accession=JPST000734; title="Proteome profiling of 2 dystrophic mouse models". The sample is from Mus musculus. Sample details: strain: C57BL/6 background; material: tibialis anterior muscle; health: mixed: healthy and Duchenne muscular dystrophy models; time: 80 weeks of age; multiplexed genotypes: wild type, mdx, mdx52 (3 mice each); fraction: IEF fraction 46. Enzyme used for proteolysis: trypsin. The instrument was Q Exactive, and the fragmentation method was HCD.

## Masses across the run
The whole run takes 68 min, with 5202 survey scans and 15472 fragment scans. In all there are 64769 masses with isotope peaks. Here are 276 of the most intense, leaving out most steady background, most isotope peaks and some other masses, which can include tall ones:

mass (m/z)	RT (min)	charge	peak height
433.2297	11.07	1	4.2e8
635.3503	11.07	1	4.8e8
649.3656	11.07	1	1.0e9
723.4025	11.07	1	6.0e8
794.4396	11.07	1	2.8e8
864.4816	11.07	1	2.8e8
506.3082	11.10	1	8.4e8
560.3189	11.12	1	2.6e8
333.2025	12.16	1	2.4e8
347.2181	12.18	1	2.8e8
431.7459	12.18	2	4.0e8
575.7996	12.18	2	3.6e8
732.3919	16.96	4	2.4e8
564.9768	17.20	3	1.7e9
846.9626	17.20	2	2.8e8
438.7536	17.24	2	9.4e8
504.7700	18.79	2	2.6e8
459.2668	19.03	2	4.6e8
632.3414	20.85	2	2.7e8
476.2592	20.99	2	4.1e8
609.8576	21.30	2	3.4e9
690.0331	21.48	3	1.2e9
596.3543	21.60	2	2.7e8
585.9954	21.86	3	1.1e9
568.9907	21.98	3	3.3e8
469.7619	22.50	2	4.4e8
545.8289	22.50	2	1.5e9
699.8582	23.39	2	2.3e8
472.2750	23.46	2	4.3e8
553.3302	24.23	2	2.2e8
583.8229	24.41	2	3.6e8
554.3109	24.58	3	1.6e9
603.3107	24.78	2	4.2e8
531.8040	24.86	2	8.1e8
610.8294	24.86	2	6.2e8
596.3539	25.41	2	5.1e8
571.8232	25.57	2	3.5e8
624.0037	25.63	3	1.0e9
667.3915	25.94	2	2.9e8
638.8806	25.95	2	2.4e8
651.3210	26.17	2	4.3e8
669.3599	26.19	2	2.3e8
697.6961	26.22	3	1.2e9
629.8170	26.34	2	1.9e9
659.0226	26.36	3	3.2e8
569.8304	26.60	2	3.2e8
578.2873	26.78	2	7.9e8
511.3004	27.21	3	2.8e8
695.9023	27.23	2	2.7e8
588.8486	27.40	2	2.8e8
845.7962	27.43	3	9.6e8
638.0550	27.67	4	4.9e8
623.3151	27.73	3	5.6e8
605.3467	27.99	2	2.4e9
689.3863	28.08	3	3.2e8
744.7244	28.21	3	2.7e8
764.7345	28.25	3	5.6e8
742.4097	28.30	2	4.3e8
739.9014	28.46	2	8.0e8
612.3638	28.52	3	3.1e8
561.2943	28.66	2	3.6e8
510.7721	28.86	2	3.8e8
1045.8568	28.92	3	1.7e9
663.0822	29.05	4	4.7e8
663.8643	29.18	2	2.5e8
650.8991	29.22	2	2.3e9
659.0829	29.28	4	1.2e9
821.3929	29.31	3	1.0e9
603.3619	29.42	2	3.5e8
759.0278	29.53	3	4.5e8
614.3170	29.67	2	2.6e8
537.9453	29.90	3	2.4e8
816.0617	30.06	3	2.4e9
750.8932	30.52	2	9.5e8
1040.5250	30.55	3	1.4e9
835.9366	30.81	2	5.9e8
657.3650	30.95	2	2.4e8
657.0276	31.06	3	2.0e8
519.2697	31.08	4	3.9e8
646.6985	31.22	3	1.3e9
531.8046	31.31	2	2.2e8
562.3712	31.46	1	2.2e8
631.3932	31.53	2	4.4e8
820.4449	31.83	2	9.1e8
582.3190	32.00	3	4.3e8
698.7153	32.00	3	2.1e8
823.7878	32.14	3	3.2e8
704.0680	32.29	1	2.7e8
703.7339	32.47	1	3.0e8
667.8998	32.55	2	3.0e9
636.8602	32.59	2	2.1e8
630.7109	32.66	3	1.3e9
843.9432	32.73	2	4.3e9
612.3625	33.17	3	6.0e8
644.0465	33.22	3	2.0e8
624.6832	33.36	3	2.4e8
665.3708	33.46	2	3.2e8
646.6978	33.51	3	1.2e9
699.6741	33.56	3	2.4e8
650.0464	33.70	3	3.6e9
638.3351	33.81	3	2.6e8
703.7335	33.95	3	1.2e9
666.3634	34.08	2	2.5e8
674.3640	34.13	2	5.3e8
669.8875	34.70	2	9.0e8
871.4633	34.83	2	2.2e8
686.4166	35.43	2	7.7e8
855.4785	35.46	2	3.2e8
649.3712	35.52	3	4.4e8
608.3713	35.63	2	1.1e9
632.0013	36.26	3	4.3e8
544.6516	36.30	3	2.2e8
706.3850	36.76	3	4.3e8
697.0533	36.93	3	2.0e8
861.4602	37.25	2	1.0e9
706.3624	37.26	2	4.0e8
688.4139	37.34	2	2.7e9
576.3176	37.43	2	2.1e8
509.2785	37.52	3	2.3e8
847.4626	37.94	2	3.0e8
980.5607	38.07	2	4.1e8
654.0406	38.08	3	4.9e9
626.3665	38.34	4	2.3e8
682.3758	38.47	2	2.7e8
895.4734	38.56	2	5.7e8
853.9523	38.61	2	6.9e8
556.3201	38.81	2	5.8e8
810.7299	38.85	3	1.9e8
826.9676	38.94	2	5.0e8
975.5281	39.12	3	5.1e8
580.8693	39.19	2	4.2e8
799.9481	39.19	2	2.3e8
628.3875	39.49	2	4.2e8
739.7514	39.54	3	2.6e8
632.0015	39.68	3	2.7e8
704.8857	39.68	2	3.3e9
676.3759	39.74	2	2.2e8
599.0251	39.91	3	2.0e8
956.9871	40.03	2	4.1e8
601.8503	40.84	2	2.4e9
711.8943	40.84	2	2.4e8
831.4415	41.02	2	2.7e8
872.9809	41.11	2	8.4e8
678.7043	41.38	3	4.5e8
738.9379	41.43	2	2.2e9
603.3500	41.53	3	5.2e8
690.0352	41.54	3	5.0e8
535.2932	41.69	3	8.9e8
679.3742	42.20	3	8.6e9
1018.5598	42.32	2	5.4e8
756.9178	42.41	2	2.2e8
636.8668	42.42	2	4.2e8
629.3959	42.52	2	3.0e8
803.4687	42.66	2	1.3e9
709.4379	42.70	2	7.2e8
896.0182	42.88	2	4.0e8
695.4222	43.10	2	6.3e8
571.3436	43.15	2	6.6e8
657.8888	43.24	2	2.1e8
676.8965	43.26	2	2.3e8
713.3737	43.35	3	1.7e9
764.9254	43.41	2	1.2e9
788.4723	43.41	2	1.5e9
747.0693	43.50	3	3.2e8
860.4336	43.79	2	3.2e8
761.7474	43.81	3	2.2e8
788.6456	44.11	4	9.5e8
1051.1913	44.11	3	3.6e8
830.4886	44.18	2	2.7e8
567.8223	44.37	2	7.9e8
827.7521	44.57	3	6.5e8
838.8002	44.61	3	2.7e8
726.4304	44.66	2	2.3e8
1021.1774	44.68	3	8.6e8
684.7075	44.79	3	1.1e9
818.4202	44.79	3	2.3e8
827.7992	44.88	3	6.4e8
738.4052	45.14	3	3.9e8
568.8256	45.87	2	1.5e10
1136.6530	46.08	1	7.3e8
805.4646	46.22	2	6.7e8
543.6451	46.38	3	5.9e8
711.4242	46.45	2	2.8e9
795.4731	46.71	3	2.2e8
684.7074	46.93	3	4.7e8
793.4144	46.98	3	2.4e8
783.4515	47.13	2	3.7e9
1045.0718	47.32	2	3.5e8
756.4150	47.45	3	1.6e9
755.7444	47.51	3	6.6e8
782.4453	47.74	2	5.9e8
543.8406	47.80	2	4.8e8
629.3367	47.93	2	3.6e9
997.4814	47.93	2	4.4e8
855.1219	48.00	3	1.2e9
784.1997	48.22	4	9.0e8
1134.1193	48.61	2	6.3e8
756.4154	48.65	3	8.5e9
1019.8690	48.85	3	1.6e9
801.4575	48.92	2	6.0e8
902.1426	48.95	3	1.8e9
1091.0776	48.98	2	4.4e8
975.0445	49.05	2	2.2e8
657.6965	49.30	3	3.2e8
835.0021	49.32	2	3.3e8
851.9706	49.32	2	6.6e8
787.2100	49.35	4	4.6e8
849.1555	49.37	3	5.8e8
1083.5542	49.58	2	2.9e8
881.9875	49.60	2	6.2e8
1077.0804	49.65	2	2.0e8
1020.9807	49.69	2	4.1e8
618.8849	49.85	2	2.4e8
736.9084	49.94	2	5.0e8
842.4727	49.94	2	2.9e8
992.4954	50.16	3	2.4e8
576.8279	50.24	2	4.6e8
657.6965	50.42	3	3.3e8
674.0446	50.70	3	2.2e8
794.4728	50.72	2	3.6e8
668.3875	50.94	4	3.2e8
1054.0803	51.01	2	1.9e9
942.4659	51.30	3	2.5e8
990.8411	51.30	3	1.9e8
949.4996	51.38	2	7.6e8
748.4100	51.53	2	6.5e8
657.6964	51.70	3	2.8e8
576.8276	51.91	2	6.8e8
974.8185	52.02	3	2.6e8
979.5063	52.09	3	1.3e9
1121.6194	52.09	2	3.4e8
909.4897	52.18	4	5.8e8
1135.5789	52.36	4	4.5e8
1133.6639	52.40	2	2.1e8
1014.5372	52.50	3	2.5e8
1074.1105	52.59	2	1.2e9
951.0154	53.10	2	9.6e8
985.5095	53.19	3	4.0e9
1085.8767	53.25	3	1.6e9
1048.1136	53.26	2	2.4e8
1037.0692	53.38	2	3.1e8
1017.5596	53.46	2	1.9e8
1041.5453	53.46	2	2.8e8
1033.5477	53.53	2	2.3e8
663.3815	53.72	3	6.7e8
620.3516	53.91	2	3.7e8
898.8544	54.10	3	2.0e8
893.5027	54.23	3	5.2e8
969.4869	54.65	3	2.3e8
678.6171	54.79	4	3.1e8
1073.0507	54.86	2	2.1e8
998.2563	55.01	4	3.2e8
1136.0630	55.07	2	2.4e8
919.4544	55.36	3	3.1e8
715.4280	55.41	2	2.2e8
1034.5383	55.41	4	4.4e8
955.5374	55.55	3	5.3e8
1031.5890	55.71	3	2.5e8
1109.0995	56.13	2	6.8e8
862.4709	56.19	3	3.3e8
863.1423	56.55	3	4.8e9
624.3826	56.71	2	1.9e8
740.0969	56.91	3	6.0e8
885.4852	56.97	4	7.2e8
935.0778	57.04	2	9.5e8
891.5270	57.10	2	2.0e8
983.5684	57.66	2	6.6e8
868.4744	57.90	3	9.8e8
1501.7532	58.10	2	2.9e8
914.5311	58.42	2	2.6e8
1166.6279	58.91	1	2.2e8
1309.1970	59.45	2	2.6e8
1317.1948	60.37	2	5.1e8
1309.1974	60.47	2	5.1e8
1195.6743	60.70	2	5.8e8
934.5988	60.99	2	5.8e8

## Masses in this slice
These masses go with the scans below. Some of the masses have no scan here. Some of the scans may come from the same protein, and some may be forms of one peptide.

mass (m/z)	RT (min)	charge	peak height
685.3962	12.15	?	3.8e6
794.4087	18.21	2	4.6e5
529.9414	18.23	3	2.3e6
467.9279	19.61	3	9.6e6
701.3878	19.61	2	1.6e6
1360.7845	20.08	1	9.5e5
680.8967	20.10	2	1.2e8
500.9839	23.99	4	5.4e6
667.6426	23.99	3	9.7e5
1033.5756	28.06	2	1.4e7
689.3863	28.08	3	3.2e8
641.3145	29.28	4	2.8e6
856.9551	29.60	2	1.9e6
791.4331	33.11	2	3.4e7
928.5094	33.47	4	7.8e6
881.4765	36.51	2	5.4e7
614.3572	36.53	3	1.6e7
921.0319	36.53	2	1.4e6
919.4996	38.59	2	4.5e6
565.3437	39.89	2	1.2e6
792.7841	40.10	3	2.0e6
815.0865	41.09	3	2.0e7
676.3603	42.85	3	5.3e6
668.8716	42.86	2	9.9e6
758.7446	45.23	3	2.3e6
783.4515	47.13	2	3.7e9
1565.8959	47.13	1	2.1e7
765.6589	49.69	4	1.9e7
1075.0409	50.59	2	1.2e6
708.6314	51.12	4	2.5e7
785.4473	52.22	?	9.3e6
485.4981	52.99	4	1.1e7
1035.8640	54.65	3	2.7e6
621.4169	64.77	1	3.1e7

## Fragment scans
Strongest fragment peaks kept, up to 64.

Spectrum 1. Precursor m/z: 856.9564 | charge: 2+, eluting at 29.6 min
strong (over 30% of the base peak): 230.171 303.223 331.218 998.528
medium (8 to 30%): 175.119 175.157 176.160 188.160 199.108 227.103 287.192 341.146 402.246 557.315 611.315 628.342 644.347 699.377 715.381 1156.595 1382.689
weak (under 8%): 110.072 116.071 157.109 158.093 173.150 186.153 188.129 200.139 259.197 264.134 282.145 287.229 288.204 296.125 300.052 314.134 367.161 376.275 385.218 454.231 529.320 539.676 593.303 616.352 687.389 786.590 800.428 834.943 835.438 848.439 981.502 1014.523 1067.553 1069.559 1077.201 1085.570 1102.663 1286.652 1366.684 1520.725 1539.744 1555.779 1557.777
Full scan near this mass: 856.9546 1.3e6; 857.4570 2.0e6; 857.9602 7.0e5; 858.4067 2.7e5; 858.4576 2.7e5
Fragment ions: 175.12: y1; 288.20: y2; 402.25: y3; 628.34: y5; 699.38: y6; 800.43: y7; 998.53: y9; 1069.56: y10; 1156.60: y11; 1382.69: y13; 331.22: b1; 557.32: b3; 644.35: b4; 715.38: b5; 1014.52: b8; 1085.57: b9; 157.11: y1-H2O; 158.09: y1-NH3; 385.22: y3-NH3; 611.32: y5-NH3; 981.50: y9-NH3; 1067.55: b9-H2O; 303.22: a1; 529.32: a3; 616.35: a4; 687.39: a5; 848.44: precursor-NH3++; 199.11: int. PT; 227.10: int. PE; 296.13: int. PES-H2O; 314.13: int. PES; 341.15: int. PEN; 454.23: int. PENL; 230.17: intact tag
Proposed peptides:
* (+229.16)-TPESAPTTAPENLR | 99%

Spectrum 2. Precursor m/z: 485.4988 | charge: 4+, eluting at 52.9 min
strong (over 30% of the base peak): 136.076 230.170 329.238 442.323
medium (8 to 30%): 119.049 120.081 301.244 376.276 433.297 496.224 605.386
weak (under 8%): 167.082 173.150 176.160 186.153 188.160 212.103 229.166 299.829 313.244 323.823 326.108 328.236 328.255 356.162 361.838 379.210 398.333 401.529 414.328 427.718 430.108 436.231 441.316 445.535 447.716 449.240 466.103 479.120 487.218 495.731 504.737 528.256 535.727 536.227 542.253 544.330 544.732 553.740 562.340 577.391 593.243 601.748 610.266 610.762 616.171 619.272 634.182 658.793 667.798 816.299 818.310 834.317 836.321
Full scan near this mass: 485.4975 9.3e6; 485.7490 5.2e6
Fragment ions: nothing assigned
Proposed peptides: unassigned

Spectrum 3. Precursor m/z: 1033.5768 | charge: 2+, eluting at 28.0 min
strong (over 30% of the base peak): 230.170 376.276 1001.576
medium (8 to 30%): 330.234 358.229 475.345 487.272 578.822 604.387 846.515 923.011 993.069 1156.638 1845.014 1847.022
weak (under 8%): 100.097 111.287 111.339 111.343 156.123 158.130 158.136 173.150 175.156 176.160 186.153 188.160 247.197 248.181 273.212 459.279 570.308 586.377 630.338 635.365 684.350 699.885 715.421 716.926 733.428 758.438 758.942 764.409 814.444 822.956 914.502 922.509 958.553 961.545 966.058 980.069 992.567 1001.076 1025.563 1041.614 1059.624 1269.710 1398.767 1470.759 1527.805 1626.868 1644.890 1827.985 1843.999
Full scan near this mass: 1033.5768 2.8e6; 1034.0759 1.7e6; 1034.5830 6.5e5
Fragment ions: 376.28: y1; 475.35: y2; 604.39: y3; 733.43: y4; 846.52: y5; 961.55: y6; 716.93: y8++; 358.23: b1; 487.27: b2; 586.38: y3-H2O; 715.42: y4-H2O; 570.31: b3-CH4SO; 684.35: b4-CH4SO; 1041.61: b5-CH4SO; 1156.64: b6-CH4SO; 1398.77: b8-CH4SO; 1527.81: b9-CH4SO; 1626.87: b10-CH4SO; 330.23: a1; 459.28: a2; 1001.58: precursor-CH4SO++; 230.17: intact tag
Proposed peptides:
* (+229.16)-QEM(+15.99)NK(+229.16)DLEEVK(+229.16) | 99%

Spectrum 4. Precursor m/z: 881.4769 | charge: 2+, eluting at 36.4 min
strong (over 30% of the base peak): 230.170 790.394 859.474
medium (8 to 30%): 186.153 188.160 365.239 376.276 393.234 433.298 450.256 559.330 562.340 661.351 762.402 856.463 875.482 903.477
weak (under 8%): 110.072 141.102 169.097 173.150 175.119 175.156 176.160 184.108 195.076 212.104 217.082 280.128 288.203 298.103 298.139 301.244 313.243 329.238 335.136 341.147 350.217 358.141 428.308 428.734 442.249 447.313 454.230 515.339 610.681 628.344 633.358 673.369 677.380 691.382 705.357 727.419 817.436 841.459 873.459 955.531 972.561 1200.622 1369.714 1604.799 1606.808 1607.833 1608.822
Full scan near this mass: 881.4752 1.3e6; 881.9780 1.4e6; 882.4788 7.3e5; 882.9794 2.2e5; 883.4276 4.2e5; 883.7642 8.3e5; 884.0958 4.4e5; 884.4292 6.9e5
Fragment ions: 376.28: y1; 433.30: y2; 562.34: y3; 691.38: y4; 859.47: y6; 972.56: y7; 1369.71: y11; 393.23: b1; 450.26: b2; 661.35: b4; 790.39: b5; 903.48: b6; 673.37: y4-H2O; 841.46: y6-H2O; 955.53: y7-NH3; 365.24: a1; 633.36: a4; 762.40: a5; 875.48: a6; 141.10: int. PA-CO; 169.10: int. PA; 184.11: int. PN-CO; 212.10: int. PN; 280.13: int. PAE-H2O; 298.14: int. PAE; 341.15: int. PNE; 454.23: int. PNEL; 230.17: intact tag
Proposed peptides:
* (+229.16)-YGPNELPAEEGK(+229.16) | 99%

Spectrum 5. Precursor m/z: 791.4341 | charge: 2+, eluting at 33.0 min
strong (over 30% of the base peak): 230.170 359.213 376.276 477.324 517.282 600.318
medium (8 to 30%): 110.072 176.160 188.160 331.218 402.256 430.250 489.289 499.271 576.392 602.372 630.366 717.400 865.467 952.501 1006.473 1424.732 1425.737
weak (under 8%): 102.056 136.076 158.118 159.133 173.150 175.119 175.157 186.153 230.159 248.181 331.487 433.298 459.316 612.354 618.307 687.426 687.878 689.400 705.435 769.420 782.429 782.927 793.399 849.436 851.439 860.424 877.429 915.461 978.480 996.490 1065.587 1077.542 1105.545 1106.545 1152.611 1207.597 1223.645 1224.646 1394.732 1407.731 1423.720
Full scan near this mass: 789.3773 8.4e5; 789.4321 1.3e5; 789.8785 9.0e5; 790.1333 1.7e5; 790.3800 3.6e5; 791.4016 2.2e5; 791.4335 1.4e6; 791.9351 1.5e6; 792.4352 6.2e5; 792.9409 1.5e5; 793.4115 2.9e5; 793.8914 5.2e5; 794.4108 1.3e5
Fragment ions: 376.28: y1; 477.32: y2; 576.39: y3; 705.44: y4; 865.47: y5; 952.50: y6; 1065.59: y7; 1152.61: y8; 1223.65: y9; 359.21: b1; 430.25: b2; 517.28: b3; 630.37: b4; 717.40: b5; 877.43: b6; 1006.47: b7; 1105.55: b8; 459.32: y2-H2O; 687.43: y4-H2O; 499.27: b3-H2O; 612.35: b4-H2O; 331.22: a1; 402.26: a2; 489.29: a3; 602.37: a4; 689.40: a5; 849.44: a6; 978.48: a7; 1077.54: a8; 782.43: precursor-H2O++; 102.06: imm. E; 230.17: intact tag
Proposed peptides:
* (+229.16)-EASLSC(+57.02)EVTK(+229.16) | 99%

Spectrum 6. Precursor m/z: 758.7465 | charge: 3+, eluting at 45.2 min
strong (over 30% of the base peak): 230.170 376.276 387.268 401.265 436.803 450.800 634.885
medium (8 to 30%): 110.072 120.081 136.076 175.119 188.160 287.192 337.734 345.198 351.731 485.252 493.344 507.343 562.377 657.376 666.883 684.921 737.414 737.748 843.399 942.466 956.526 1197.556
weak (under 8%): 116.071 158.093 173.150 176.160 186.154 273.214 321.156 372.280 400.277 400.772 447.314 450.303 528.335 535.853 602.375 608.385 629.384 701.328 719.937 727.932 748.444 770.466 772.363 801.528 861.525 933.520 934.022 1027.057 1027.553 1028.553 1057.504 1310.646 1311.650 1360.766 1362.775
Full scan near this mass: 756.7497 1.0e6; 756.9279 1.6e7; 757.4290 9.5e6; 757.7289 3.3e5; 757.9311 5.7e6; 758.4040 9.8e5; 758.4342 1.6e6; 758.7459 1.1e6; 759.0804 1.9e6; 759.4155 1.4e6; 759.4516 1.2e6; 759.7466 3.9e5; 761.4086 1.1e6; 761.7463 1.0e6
Fragment ions: 175.12: y1; 485.25: y3; 701.33: y5; 772.36: y6; 843.40: y7; 942.47: y8; 1057.50: y9; 345.20: b1; 351.73: b2++; 801.53: b3; 401.27: b3++; 450.80: b4++; 507.34: b5++; 535.85: b6++; 666.88: b8++; 158.09: y1-NH3; 321.16: y2-NH3; 1197.56: y11-CH4SO; 1310.65: y12-CH4SO; 737.41: precursor-CH4SO+++; 120.08: imm. F; 136.08: imm. Y; 230.17: intact tag; 737.75: precursor-CH4SO+++ isotope; 1311.65: y12-CH4SO isotope
Proposed peptides:
* (+229.16)-DK(+229.16)VVIGM(+15.99)DVAASEFYR | 99%

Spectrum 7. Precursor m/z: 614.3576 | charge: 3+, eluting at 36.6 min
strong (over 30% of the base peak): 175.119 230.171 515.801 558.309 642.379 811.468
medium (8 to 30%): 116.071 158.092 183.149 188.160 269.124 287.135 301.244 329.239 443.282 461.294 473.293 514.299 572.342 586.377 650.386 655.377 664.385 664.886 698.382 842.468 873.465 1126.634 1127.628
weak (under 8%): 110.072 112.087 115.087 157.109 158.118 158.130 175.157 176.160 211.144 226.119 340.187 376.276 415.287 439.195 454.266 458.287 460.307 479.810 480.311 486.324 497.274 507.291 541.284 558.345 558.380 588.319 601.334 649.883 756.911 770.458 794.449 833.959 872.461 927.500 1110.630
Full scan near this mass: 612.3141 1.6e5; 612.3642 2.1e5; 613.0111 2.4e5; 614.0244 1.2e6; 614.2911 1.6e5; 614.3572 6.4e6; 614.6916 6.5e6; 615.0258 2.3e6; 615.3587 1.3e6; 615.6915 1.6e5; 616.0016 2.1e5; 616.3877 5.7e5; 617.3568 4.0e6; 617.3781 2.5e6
Fragment ions: 175.12: y1; 514.30: y4; 601.33: y5; 698.38: y6; 811.47: y7; 642.38: y9++; 756.91: y11++; 329.24: b1; 443.28: b2; 558.31: b3; 458.29: b4++; 515.80: b5++; 572.34: b6++; 664.39: b8++; 157.11: y1-H2O; 158.09: y1-NH3; 287.14: y2-NH3; 497.27: y4-NH3; 794.45: y7-NH3; 541.28: b3-NH3; 507.29: b5-NH3++; 655.38: b8-H2O++; 301.24: a1; 415.29: a2; 183.15: int. LP-CO; 211.14: int. LP; 340.19: int. PIE; 473.29: int. N(+0.98)K(+229.16); 586.38: int. K(+229.16)DL; 588.32: int. N(+0.98)K(+229.16)D; 112.09: imm. R-NH3; 230.17: intact tag; 664.89: b8++ isotope
Proposed peptides:
* (+229.16)-VNN(+0.98)K(+229.16)DLPSPIER | 99%

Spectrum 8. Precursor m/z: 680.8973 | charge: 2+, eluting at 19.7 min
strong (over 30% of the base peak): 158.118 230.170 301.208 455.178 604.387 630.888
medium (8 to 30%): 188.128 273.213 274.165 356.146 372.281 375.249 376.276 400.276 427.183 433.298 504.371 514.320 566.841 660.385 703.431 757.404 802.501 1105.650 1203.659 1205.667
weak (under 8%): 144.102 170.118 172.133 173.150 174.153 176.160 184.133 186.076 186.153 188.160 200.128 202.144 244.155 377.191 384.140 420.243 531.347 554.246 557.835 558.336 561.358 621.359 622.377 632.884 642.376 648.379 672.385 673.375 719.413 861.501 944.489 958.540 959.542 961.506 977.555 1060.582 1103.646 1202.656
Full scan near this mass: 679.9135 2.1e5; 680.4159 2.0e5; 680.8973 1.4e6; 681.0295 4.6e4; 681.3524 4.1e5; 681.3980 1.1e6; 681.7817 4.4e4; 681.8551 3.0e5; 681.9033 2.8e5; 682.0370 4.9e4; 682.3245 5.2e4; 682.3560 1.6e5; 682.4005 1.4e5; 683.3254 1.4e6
Fragment ions: 376.28: y1; 604.39: y2; 719.41: y3; 961.51: y5; 1060.58: y6; 301.21: b1; 400.28: b2; 514.32: b3; 642.38: b4; 757.40: b5; 944.49: y5-NH3; 273.21: a1; 372.28: a2; 672.39: precursor-NH3++; 230.17: intact tag
Proposed peptides:
* (+229.16)-AVNQDK(+100.02)K(+229.16) | 90%

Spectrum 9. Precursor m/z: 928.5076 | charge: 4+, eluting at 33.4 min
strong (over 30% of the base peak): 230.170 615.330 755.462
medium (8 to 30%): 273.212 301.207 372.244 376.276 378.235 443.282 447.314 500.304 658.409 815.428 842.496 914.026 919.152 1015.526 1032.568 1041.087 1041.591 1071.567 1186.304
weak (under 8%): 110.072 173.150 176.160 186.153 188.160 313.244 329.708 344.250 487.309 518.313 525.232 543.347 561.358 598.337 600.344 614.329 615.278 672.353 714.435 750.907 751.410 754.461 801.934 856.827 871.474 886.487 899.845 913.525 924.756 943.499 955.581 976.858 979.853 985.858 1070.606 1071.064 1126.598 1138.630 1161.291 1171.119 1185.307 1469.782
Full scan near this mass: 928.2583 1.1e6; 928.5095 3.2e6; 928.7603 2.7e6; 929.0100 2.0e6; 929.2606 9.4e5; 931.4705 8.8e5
Fragment ions: 376.28: y1; 447.31: y2; 561.36: y3; 658.41: y4; 329.71: y4++; 755.46: y5; 378.24: y5++; 842.50: y6; 955.58: y7; 1070.61: y8; 714.44: y9++; 913.53: y13++; 1041.09: y16++; 1032.57: y24+++; 301.21: b1; 372.24: b2; 443.28: b3; 500.30: b4; 615.33: b5; 672.35: b6; 750.91: b12++; 815.43: b13++; 919.15: b22+++; 985.86: b24+++; 543.35: y3-H2O; 273.21: a1; 344.25: a2; 487.31: int. EK(+229.16); 871.47: int. PATEK(+229.16)D; 230.17: intact tag; 751.41: b12++ isotope; 914.03: y13++ isotope; 1041.59: y16++ isotope
Proposed peptides:
* (+229.16)-AAAGDGPSASEK(+229.16)EPSAPATEK(+229.16)DLSPPNAK(+229.16) with an M+1 precursor | 99%

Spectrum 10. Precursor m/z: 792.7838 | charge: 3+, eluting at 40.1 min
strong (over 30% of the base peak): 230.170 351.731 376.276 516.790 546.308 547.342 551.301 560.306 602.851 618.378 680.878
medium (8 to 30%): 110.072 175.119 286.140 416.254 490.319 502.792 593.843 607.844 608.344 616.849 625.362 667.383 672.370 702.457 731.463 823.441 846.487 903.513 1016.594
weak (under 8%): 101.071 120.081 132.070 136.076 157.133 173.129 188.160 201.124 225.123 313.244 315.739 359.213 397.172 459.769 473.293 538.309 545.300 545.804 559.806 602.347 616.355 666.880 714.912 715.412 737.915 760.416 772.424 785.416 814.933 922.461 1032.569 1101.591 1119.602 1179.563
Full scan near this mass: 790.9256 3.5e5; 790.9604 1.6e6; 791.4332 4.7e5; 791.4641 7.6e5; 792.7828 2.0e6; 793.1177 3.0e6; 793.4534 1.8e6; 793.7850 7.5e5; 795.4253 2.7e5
Fragment ions: 376.28: y1; 490.32: y2; 547.34: y3; 618.38: y4; 731.46: y5; 846.49: y6; 903.51: y7; 1016.59: y8; 702.46: b2; 351.73: b2++; 416.25: b3++; 459.77: b4++; 1032.57: b5; 516.79: b5++; 1119.60: b6; 560.31: b6++; 616.85: b7++; 680.88: b8++; 823.44: b11++; 473.29: y2-NH3; 1101.59: b6-H2O; 551.30: b6-H2O++; 607.84: b7-H2O++; 672.37: b8-NH3++; 814.93: b11-NH3++; 173.13: int. SI-CO; 201.12: int. SI; 286.14: int. LGD; 101.07: imm. Q; 230.17: intact tag; 608.34: b7-H2O++ isotope
Proposed peptides:
* (+229.16)-K(+229.16)DESNSIQLGDLAGNK(+229.16) | 99%

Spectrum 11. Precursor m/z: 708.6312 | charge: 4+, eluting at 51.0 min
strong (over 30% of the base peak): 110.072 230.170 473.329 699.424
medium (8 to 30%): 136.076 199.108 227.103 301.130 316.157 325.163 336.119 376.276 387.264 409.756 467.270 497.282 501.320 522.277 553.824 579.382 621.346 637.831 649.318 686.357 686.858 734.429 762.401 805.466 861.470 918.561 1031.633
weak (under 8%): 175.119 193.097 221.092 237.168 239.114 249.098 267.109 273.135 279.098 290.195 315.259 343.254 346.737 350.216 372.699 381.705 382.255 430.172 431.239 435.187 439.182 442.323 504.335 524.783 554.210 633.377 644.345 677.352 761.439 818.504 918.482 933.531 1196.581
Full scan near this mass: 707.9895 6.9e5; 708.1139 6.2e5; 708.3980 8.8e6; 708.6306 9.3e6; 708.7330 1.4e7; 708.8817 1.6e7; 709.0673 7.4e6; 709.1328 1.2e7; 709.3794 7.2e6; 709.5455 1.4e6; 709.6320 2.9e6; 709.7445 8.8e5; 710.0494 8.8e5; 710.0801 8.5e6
Fragment ions: 175.12: y1; 818.50: y5; 409.76: y5++; 933.53: y6; 467.27: y6++; 524.78: y7++; 637.83: y9++; 686.36: y10++; 522.28: b2; 621.35: b3; 734.43: b4; 805.47: b5; 1031.63: b7; 677.35: y10-H2O++; 430.17: int. YHE; 439.18: int. PPED; 554.21: int. PPEDD; 110.07: imm. H; 136.08: imm. Y; 230.17: intact tag; 686.86: y10++ isotope
Proposed peptides:
* (+229.16)-YEVLALLYHEPPEDDK(+229.16)ASQR | 99%

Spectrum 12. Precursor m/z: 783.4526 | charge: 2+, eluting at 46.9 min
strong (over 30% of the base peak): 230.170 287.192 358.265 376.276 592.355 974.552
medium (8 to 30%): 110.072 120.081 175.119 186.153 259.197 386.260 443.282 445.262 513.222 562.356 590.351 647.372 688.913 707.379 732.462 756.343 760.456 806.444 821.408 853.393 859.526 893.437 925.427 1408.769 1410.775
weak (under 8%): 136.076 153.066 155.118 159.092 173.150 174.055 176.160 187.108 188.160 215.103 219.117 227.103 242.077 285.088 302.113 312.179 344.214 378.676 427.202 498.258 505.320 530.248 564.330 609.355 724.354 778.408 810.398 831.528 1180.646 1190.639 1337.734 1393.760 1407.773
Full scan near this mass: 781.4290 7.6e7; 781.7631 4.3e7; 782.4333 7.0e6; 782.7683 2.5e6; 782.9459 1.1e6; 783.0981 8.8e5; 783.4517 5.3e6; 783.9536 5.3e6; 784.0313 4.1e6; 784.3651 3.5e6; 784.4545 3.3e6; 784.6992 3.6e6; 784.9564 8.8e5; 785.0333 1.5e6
Fragment ions: 376.28: y1; 505.32: y2; 592.36: y3; 707.38: y4; 806.44: y5; 1180.65: y9; 287.19: b1; 386.26: b2; 443.28: b3; 590.35: b4; 647.37: b5; 760.46: b6; 859.53: b7; 974.55: b8; 259.20: a1; 358.27: a2; 562.36: a4; 732.46: a6; 831.53: a7; 187.11: int. VD-CO; 215.10: int. VD; 120.08: imm. F; 230.17: intact tag
Proposed peptides:
* (+229.16)-GVGFGLVDSEK(+229.16) | 99%

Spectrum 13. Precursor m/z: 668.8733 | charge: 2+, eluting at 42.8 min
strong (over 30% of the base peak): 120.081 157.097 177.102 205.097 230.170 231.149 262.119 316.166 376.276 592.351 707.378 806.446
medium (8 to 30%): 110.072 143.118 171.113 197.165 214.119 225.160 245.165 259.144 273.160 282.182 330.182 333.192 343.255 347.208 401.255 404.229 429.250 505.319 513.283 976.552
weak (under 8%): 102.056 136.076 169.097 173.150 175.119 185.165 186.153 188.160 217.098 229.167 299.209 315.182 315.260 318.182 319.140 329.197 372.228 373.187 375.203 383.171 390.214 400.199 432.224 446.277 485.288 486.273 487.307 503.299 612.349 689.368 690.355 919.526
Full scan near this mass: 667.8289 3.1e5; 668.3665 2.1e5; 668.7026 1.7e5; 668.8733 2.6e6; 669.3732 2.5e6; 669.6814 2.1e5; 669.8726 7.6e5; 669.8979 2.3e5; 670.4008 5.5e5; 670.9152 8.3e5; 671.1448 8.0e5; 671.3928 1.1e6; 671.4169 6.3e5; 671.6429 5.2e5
Against scan 12, this peptide measures about 229.16 Da lighter. The peaks in common include that scan's y1, y2, y3, y4 and y5. Moved by the same mass: scan 12's b2 to 157.10, b3 to 214.12.
Fragment ions: 376.28: y1; 505.32: y2; 592.35: y3; 707.38: y4; 806.45: y5; 919.53: y6; 976.55: y7; 157.10: b2; 214.12: b3; 487.31: y2-H2O; 689.37: y4-H2O; 690.36: y4-NH3; 400.20: b5-H2O; 513.28: b6-H2O; 612.35: b7-H2O; 143.12: int. GL-CO; 171.11: int. GL; 177.10: int. GF-CO; 205.10: int. GF; 262.12: int. GFG; 318.18: int. FGL; 375.20: int. GFGL; 102.06: imm. E; 120.08: imm. F; 230.17: intact tag
Proposed peptides:
* GVGFGLVDSEK(+229.16) | 99%

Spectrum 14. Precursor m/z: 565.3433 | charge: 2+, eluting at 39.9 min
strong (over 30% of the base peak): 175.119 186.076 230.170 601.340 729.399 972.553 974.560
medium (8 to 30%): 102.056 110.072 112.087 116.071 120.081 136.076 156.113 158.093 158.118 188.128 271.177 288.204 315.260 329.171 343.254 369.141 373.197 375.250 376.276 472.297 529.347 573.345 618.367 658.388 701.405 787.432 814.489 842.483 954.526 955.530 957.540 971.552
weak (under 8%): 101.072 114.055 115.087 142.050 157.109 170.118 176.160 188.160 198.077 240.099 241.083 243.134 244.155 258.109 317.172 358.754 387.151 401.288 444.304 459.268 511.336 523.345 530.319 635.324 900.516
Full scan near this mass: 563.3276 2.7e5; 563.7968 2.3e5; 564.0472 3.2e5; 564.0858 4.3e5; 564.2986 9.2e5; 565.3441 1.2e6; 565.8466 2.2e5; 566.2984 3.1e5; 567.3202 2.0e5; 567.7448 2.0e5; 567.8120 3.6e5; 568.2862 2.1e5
Fragment ions: 175.12: y1; 288.20: y2; 401.29: y3; 529.35: y4; 658.39: y5; 787.43: y6; 343.25: b1; 472.30: b2; 601.34: b3; 729.40: b4; 842.48: b5; 157.11: y1-H2O; 158.09: y1-NH3; 271.18: y2-NH3; 511.34: y4-H2O; 315.26: a1; 444.30: a2; 573.35: a3; 701.41: a4; 814.49: a5; 240.10: int. EQ-H2O; 258.11: int. EQ; 369.14: int. EEQ-H2O; 387.15: int. EEQ; 101.07: imm. Q; 102.06: imm. E; 112.09: imm. R-NH3; 230.17: intact tag
Proposed peptides:
* (+229.16)-LEEQILR | 99%

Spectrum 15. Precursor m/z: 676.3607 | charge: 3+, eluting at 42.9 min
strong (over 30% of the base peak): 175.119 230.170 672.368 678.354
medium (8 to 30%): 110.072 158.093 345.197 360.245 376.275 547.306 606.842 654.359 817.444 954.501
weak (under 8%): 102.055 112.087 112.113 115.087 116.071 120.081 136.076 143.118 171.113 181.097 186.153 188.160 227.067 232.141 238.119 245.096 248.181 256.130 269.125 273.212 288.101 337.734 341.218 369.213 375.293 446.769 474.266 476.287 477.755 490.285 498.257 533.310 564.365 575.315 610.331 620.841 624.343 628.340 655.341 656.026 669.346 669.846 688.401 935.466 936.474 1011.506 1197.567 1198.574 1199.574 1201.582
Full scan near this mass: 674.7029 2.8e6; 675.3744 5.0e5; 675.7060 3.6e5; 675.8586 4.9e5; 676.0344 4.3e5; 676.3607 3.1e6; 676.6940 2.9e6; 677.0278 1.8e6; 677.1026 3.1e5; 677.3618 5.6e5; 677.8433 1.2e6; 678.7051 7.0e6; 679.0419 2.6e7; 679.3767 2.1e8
Fragment ions: 175.12: y1; 474.27: y4; 575.32: y5; 672.37: y6; 345.20: b1; 446.77: b3++; 490.29: b4++; 547.31: b5++; 620.84: b6++; 678.35: b7++; 158.09: y1-NH3; 654.36: y6-H2O; 655.34: y6-NH3; 669.35: b7-H2O++; 669.85: b7-NH3++; 143.12: int. GL-CO; 171.11: int. GL; 238.12: int. PTG-H2O; 256.13: int. PTG; 369.21: int. PTGL; 498.26: int. PTGLE; 102.06: imm. E; 112.09: imm. R-NH3; 120.08: imm. F; 230.17: intact tag
Proposed peptides:
* (+229.16)-DK(+229.16)W(+3.99)SNFDPTGLER | 90%

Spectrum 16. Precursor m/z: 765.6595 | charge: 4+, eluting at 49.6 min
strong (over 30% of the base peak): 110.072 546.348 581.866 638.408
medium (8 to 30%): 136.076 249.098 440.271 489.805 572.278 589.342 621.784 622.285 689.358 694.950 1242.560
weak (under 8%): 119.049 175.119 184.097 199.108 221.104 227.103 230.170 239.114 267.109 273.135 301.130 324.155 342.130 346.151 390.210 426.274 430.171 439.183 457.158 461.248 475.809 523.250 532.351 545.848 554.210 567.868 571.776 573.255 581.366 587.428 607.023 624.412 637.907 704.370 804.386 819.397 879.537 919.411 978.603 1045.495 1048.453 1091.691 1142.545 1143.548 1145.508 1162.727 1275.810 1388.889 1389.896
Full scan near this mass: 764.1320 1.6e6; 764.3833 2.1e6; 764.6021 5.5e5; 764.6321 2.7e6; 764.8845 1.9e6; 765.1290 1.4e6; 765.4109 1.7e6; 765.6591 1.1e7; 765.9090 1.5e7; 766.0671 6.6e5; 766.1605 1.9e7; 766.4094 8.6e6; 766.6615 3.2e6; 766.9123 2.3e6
Fragment ions: 175.12: y1; 390.21: y3; 461.25: y4; 689.36: y5; 804.39: y6; 919.41: y7; 1048.45: y8; 1145.51: y9; 573.26: y9++; 1242.56: y10; 621.78: y10++; 587.43: b1; 879.54: b3; 440.27: b3++; 978.60: b4; 489.81: b4++; 1091.69: b5; 546.35: b5++; 1162.73: b6; 581.87: b6++; 1275.81: b7; 638.41: b7++; 1388.89: b8; 694.95: b8++; 199.11: int. EP-CO; 227.10: int. EP; 239.11: int. HE-CO; 249.10: int. HE-H2O; 267.11: int. HE; 273.14: int. YH-CO; 301.13: int. YH; 324.16: int. EPP; 342.13: int. PED; 430.17: int. YHE; 439.18: int. PPED; 457.16: int. PEDD; 554.21: int. PPEDD; 110.07: imm. H; 136.08: imm. Y; 230.17: intact tag; 622.29: y10++ isotope; 1389.90: b8 isotope
Proposed peptides:
* (+229.16)-K(+229.16)YEVLALLYHEPPEDDK(+100.02)ASQR | 90%

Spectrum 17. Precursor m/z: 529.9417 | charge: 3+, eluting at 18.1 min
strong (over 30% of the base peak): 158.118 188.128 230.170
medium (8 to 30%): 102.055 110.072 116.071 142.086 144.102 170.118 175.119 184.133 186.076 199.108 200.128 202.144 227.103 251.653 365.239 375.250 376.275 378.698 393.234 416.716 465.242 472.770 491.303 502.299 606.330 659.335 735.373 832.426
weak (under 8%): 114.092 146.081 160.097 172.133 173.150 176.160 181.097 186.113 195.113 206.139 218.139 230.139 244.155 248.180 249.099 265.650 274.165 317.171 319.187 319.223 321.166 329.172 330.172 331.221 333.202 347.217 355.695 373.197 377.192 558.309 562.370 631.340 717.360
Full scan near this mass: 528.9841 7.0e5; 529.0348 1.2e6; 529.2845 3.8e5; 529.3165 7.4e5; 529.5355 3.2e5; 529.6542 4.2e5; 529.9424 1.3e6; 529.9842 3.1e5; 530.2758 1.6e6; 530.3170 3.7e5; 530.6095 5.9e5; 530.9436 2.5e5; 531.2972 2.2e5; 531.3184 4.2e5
Fragment ions: 376.28: y1; 491.30: y2; 606.33: y3; 735.37: y4; 832.43: y5; 416.72: y5++; 465.24: y6++; 393.23: b1; 265.65: b2++; 659.34: b3; 330.17: b3++; 378.70: b4++; 717.36: y4-H2O; 321.17: b3-H2O++; 365.24: a1; 502.30: a2; 631.34: a3; 102.06: imm. E; 110.07: imm. H; 230.17: intact tag
Proposed peptides:
* (+229.16)-YHEPPEDDK(+229.16) | 99%

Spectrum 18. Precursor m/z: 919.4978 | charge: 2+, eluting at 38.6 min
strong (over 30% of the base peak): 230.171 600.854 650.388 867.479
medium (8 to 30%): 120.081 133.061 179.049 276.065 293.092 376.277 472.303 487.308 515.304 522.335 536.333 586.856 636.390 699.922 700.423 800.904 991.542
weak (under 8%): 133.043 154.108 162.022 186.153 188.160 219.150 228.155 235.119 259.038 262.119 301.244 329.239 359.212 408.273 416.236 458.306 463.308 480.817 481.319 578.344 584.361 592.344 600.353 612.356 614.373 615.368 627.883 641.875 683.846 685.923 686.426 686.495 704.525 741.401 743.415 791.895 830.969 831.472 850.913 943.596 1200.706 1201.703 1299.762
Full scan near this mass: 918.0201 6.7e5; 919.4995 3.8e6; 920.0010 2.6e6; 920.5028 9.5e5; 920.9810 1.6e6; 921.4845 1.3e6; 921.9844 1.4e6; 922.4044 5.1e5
Fragment ions: nothing assigned
Proposed peptides: not identified

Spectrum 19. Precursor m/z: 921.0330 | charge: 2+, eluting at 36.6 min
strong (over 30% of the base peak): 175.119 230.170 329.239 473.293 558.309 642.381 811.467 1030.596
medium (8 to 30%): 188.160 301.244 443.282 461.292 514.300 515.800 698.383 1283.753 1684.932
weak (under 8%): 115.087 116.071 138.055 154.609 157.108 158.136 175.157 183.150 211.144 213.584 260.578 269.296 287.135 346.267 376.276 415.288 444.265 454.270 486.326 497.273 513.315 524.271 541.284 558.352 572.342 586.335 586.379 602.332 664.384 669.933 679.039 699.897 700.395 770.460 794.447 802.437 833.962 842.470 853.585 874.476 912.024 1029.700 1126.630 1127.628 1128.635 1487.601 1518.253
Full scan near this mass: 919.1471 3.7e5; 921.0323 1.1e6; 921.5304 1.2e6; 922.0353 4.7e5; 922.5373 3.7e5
The same neutral mass as scan 7, in a different charge state and at about the same time. The peaks in common include that scan's b3, b6++, b8++, y1, y4, y6, y7 and y9++.
Fragment ions: 175.12: y1; 514.30: y4; 698.38: y6; 811.47: y7; 1283.75: y9; 642.38: y9++; 699.90: y10++; 329.24: b1; 443.28: b2; 558.31: b3; 1030.60: b5; 572.34: b6++; 664.38: b8++; 157.11: y1-H2O; 287.14: y2-NH3; 497.27: y4-NH3; 794.45: y7-NH3; 541.28: b3-NH3; 301.24: a1; 415.29: a2; 912.02: precursor-H2O++; 183.15: int. LP-CO; 211.14: int. LP; 473.29: int. N(+0.98)K(+229.16); 524.27: int. PSPIE; 586.38: int. K(+229.16)DL; 230.17: intact tag; 700.40: y10++ isotope
Proposed peptides:
* (+229.16)-VNN(+0.98)K(+229.16)DLPSPIER | 99%

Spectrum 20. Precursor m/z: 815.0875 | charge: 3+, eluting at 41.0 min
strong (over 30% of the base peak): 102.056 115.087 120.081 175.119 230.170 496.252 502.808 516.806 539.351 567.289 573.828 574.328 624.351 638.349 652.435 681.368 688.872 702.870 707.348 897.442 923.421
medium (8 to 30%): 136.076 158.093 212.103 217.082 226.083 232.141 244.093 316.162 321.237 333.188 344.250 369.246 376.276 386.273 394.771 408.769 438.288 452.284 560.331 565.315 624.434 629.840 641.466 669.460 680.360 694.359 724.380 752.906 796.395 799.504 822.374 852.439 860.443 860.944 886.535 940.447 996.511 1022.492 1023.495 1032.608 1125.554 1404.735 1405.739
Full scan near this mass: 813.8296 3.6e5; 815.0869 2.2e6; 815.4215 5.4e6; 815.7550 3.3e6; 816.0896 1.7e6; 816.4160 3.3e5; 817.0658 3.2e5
Fragment ions: 175.12: y1; 232.14: y2; 333.19: y3; 496.25: y4; 567.29: y5; 724.38: y6; 940.45: y8; 386.27: b1; 669.46: b4; 408.77: b5++; 452.28: b6++; 1032.61: b7; 516.81: b7++; 573.83: b8++; 638.35: b9++; 1404.74: b10; 702.87: b10++; 860.44: b13++; 158.09: y1-NH3; 316.16: y3-NH3; 707.35: y6-NH3; 822.37: y7-NH3; 923.42: y8-NH3; 1022.49: y9-NH3; 539.35: b3-NH3; 652.44: b4-NH3; 799.50: b5-NH3; 886.54: b6-NH3; 565.32: b8-NH3++; 629.84: b9-NH3++; 694.36: b10-NH3++; 641.47: a4; 217.08: int. SE; 226.08: int. EN-H2O; 244.09: int. EN; 102.06: imm. E; 120.08: imm. F; 136.08: imm. Y; 230.17: intact tag; 574.33: b8++ isotope; 860.94: b13++ isotope; 1023.50: y9-NH3 isotope; 1405.74: b10 isotope
Proposed peptides:
* (+229.16)-RIGIFSENEEVTDR(+0.98)AYTGR | 90%

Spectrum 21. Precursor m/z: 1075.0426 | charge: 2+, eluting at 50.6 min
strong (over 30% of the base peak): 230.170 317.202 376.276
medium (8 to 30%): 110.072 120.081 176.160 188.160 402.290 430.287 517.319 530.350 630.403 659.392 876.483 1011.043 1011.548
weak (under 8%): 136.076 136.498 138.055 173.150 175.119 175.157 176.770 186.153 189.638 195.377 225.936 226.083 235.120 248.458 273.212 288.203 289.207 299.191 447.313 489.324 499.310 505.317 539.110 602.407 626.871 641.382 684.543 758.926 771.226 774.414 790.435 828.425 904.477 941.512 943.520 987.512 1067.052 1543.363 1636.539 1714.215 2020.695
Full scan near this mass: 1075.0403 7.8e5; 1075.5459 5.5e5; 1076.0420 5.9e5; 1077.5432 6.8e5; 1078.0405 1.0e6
Fragment ions: 376.28: y1; 447.31: y2; 317.20: b1; 430.29: b2; 517.32: b3; 630.40: b4; 790.44: b5; 904.48: b6; 530.35: y3-CH4SO; 659.39: y4-CH4SO; 499.31: b3-H2O; 987.51: b7-CH4SO; 289.21: a1; 402.29: a2; 489.32: a3; 602.41: a4; 876.48: a6; 120.08: imm. F; 230.17: intact tag
Proposed peptides:
* (+229.16)-SLSLC(+57.02)NM(+15.99)FLDEM(+15.99)AK(+229.16) | 99%

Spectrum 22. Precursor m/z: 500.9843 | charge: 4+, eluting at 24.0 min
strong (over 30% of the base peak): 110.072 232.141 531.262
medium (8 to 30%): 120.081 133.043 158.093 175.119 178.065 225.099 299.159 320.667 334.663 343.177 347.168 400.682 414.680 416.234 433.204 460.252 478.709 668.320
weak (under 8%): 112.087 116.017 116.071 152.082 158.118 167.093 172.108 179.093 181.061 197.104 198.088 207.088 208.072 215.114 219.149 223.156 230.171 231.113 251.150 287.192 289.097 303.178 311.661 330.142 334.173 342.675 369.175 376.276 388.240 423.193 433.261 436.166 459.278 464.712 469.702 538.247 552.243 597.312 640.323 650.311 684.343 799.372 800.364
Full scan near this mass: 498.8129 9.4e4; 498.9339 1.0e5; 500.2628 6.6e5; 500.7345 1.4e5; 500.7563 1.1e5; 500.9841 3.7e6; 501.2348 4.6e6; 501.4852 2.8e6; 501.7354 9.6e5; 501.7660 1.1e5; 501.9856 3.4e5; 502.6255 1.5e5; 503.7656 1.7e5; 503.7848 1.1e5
Fragment ions: 175.12: y1; 232.14: y2; 347.17: y3; 460.25: y4; 597.31: y5; 299.16: y5++; 684.34: y6; 342.68: y6++; 799.37: y7; 287.19: b1; 416.23: b2; 531.26: b3; 668.32: b4; 334.66: b4++; 414.68: b5++; 478.71: b6++; 552.24: b7++; 158.09: y1-NH3; 215.11: y2-NH3; 330.14: y3-NH3; 650.31: b4-H2O; 469.70: b6-H2O++; 388.24: a2; 640.32: a4; 197.10: int. SH-CO; 207.09: int. SH-H2O; 223.16: int. HL-CO; 225.10: int. SH; 251.15: int. HL; 289.10: int. C(+57.02)Q; 436.17: int. C(+57.02)QF; 110.07: imm. H; 112.09: imm. R-NH3; 120.08: imm. F; 133.04: imm. C(cam); 230.17: intact tag
Proposed peptides:
* (+229.16)-GEDHC(+57.02)QFVDSHLDGR | 99%

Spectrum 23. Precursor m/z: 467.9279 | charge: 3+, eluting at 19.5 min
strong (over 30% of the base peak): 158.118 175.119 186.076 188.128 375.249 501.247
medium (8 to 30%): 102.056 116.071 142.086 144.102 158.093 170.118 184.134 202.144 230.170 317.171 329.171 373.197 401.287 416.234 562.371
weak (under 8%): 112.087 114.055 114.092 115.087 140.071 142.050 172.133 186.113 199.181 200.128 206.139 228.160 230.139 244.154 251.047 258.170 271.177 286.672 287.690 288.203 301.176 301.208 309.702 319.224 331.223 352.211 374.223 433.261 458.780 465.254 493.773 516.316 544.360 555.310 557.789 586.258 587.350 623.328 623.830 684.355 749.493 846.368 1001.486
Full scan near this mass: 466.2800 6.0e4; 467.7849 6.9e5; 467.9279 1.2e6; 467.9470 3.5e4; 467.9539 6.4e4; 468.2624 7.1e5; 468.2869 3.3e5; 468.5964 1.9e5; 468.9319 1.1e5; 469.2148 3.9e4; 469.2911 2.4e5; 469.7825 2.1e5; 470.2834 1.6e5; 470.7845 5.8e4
Fragment ions: 175.12: y1; 288.20: y2; 401.29: y3; 516.32: y4; 587.35: y5; 493.77: y8++; 301.21: b1; 416.23: b2; 286.67: b3++; 1001.49: b7; 501.25: b7++; 557.79: b8++; 158.09: y1-NH3; 271.18: y2-NH3; 555.31: b3-NH3; 684.36: b4-NH3; 102.06: imm. E; 112.09: imm. R-NH3; 230.17: intact tag
Proposed peptides:
* (+229.16)-ADRENADIIR | 99%

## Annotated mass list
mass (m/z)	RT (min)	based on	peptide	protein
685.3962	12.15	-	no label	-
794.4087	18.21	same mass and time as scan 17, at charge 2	(+229.16)-YHEPPEDDK(+229.16)	Casq1
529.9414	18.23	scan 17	(+229.16)-YHEPPEDDK(+229.16)	Casq1
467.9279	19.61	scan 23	(+229.16)-ADRENADIIR	Atad3a
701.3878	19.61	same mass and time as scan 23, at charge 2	(+229.16)-ADRENADIIR	Atad3a
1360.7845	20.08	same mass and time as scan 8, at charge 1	(+229.16)-AVNQDK(+100.02)K(+229.16)	Atp2a1 (or a close relative)
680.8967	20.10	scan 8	(+229.16)-AVNQDK(+100.02)K(+229.16)	Atp2a1 (or a close relative)
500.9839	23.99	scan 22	(+229.16)-GEDHC(+57.02)QFVDSHLDGR	Fndc1
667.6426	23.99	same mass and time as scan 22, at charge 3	(+229.16)-GEDHC(+57.02)QFVDSHLDGR	Fndc1
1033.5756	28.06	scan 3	(+229.16)-QEM(+15.99)NK(+229.16)DLEEVK(+229.16)	Apoa1
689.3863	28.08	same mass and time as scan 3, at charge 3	(+229.16)-QEM(+15.99)NK(+229.16)DLEEVK(+229.16)	Apoa1
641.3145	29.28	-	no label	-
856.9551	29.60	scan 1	(+229.16)-TPESAPTTAPENLR	Fndc1
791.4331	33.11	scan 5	(+229.16)-EASLSC(+57.02)EVTK(+229.16)	Map4
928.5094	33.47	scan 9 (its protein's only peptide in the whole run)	(+229.16)-AAAGDGPSASEK(+229.16)EPSAPATEK(+229.16)DLSPPNAK(+229.16) with an M+1 precursor	Mylk2 (rests on one peptide)
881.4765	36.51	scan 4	(+229.16)-YGPNELPAEEGK(+229.16)	Atp2a1
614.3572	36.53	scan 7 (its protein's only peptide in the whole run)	(+229.16)-VNN(+0.98)K(+229.16)DLPSPIER	MAb 110 heavy chain (A0A0F7QZE4) (rests on one peptide)
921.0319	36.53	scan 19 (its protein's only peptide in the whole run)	(+229.16)-VNN(+0.98)K(+229.16)DLPSPIER	MAb 110 heavy chain (A0A0F7QZE4) (rests on one peptide)
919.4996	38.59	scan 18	no label	-
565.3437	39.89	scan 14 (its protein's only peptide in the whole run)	(+229.16)-LEEQILR	Pagr1a (rests on one peptide)
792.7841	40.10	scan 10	(+229.16)-K(+229.16)DESNSIQLGDLAGNK(+229.16)	Map4
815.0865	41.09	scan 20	(+229.16)-RIGIFSENEEVTDR(+0.98)AYTGR	Atp2a1
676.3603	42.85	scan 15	(+229.16)-DK(+229.16)W(+3.99)SNFDPTGLER	Atad3a
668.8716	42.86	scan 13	GVGFGLVDSEK(+229.16)	Casq1
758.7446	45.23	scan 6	(+229.16)-DK(+229.16)VVIGM(+15.99)DVAASEFYR	Eno3
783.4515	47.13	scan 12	(+229.16)-GVGFGLVDSEK(+229.16)	Casq1
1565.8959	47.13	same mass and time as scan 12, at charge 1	(+229.16)-GVGFGLVDSEK(+229.16)	Casq1
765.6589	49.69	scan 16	(+229.16)-K(+229.16)YEVLALLYHEPPEDDK(+100.02)ASQR	Casq1
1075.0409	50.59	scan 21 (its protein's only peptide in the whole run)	(+229.16)-SLSLC(+57.02)NM(+15.99)FLDEM(+15.99)AK(+229.16)	Nckap1 (rests on one peptide)
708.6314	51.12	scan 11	(+229.16)-YEVLALLYHEPPEDDK(+229.16)ASQR	Casq1
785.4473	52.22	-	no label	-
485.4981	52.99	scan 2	no label	-
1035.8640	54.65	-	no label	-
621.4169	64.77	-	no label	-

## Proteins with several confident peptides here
- Scans 1 and 22: 2 peptides of Fibronectin type III domain-containing protein 1 (Fndc1, A0A6I8MWX0). These scans cover residues 351-364 and 1767-1781 of its 1833 residues.
- Scans 4, 8 and 20: 3 peptides of Sarcoplasmic/endoplasmic reticulum calcium ATPase 1 (Atp2a1, Q8R429). These scans cover residues 36-47, 199-205 and 638-656 of its 994 residues. 1 of the peptides could also come from a close relative.
- Scans 5 and 10: 2 peptides of Microtubule-associated protein (Map4, A0A0G2JFH2). These scans cover residues 620-635 and 987-996 of its 1441 residues.
- Scans 11, 12, 13, 16 and 17: 4 peptides of Calsequestrin-1 (Casq1, O09165). These scans cover residues 63-83 and 103-113 of its 405 residues.
- Scans 15 and 23: 2 peptides of ATPase family AAA domain-containing protein 3A (Atad3a, Q925I1). These scans cover residues 44-56 and 198-207 of its 591 residues.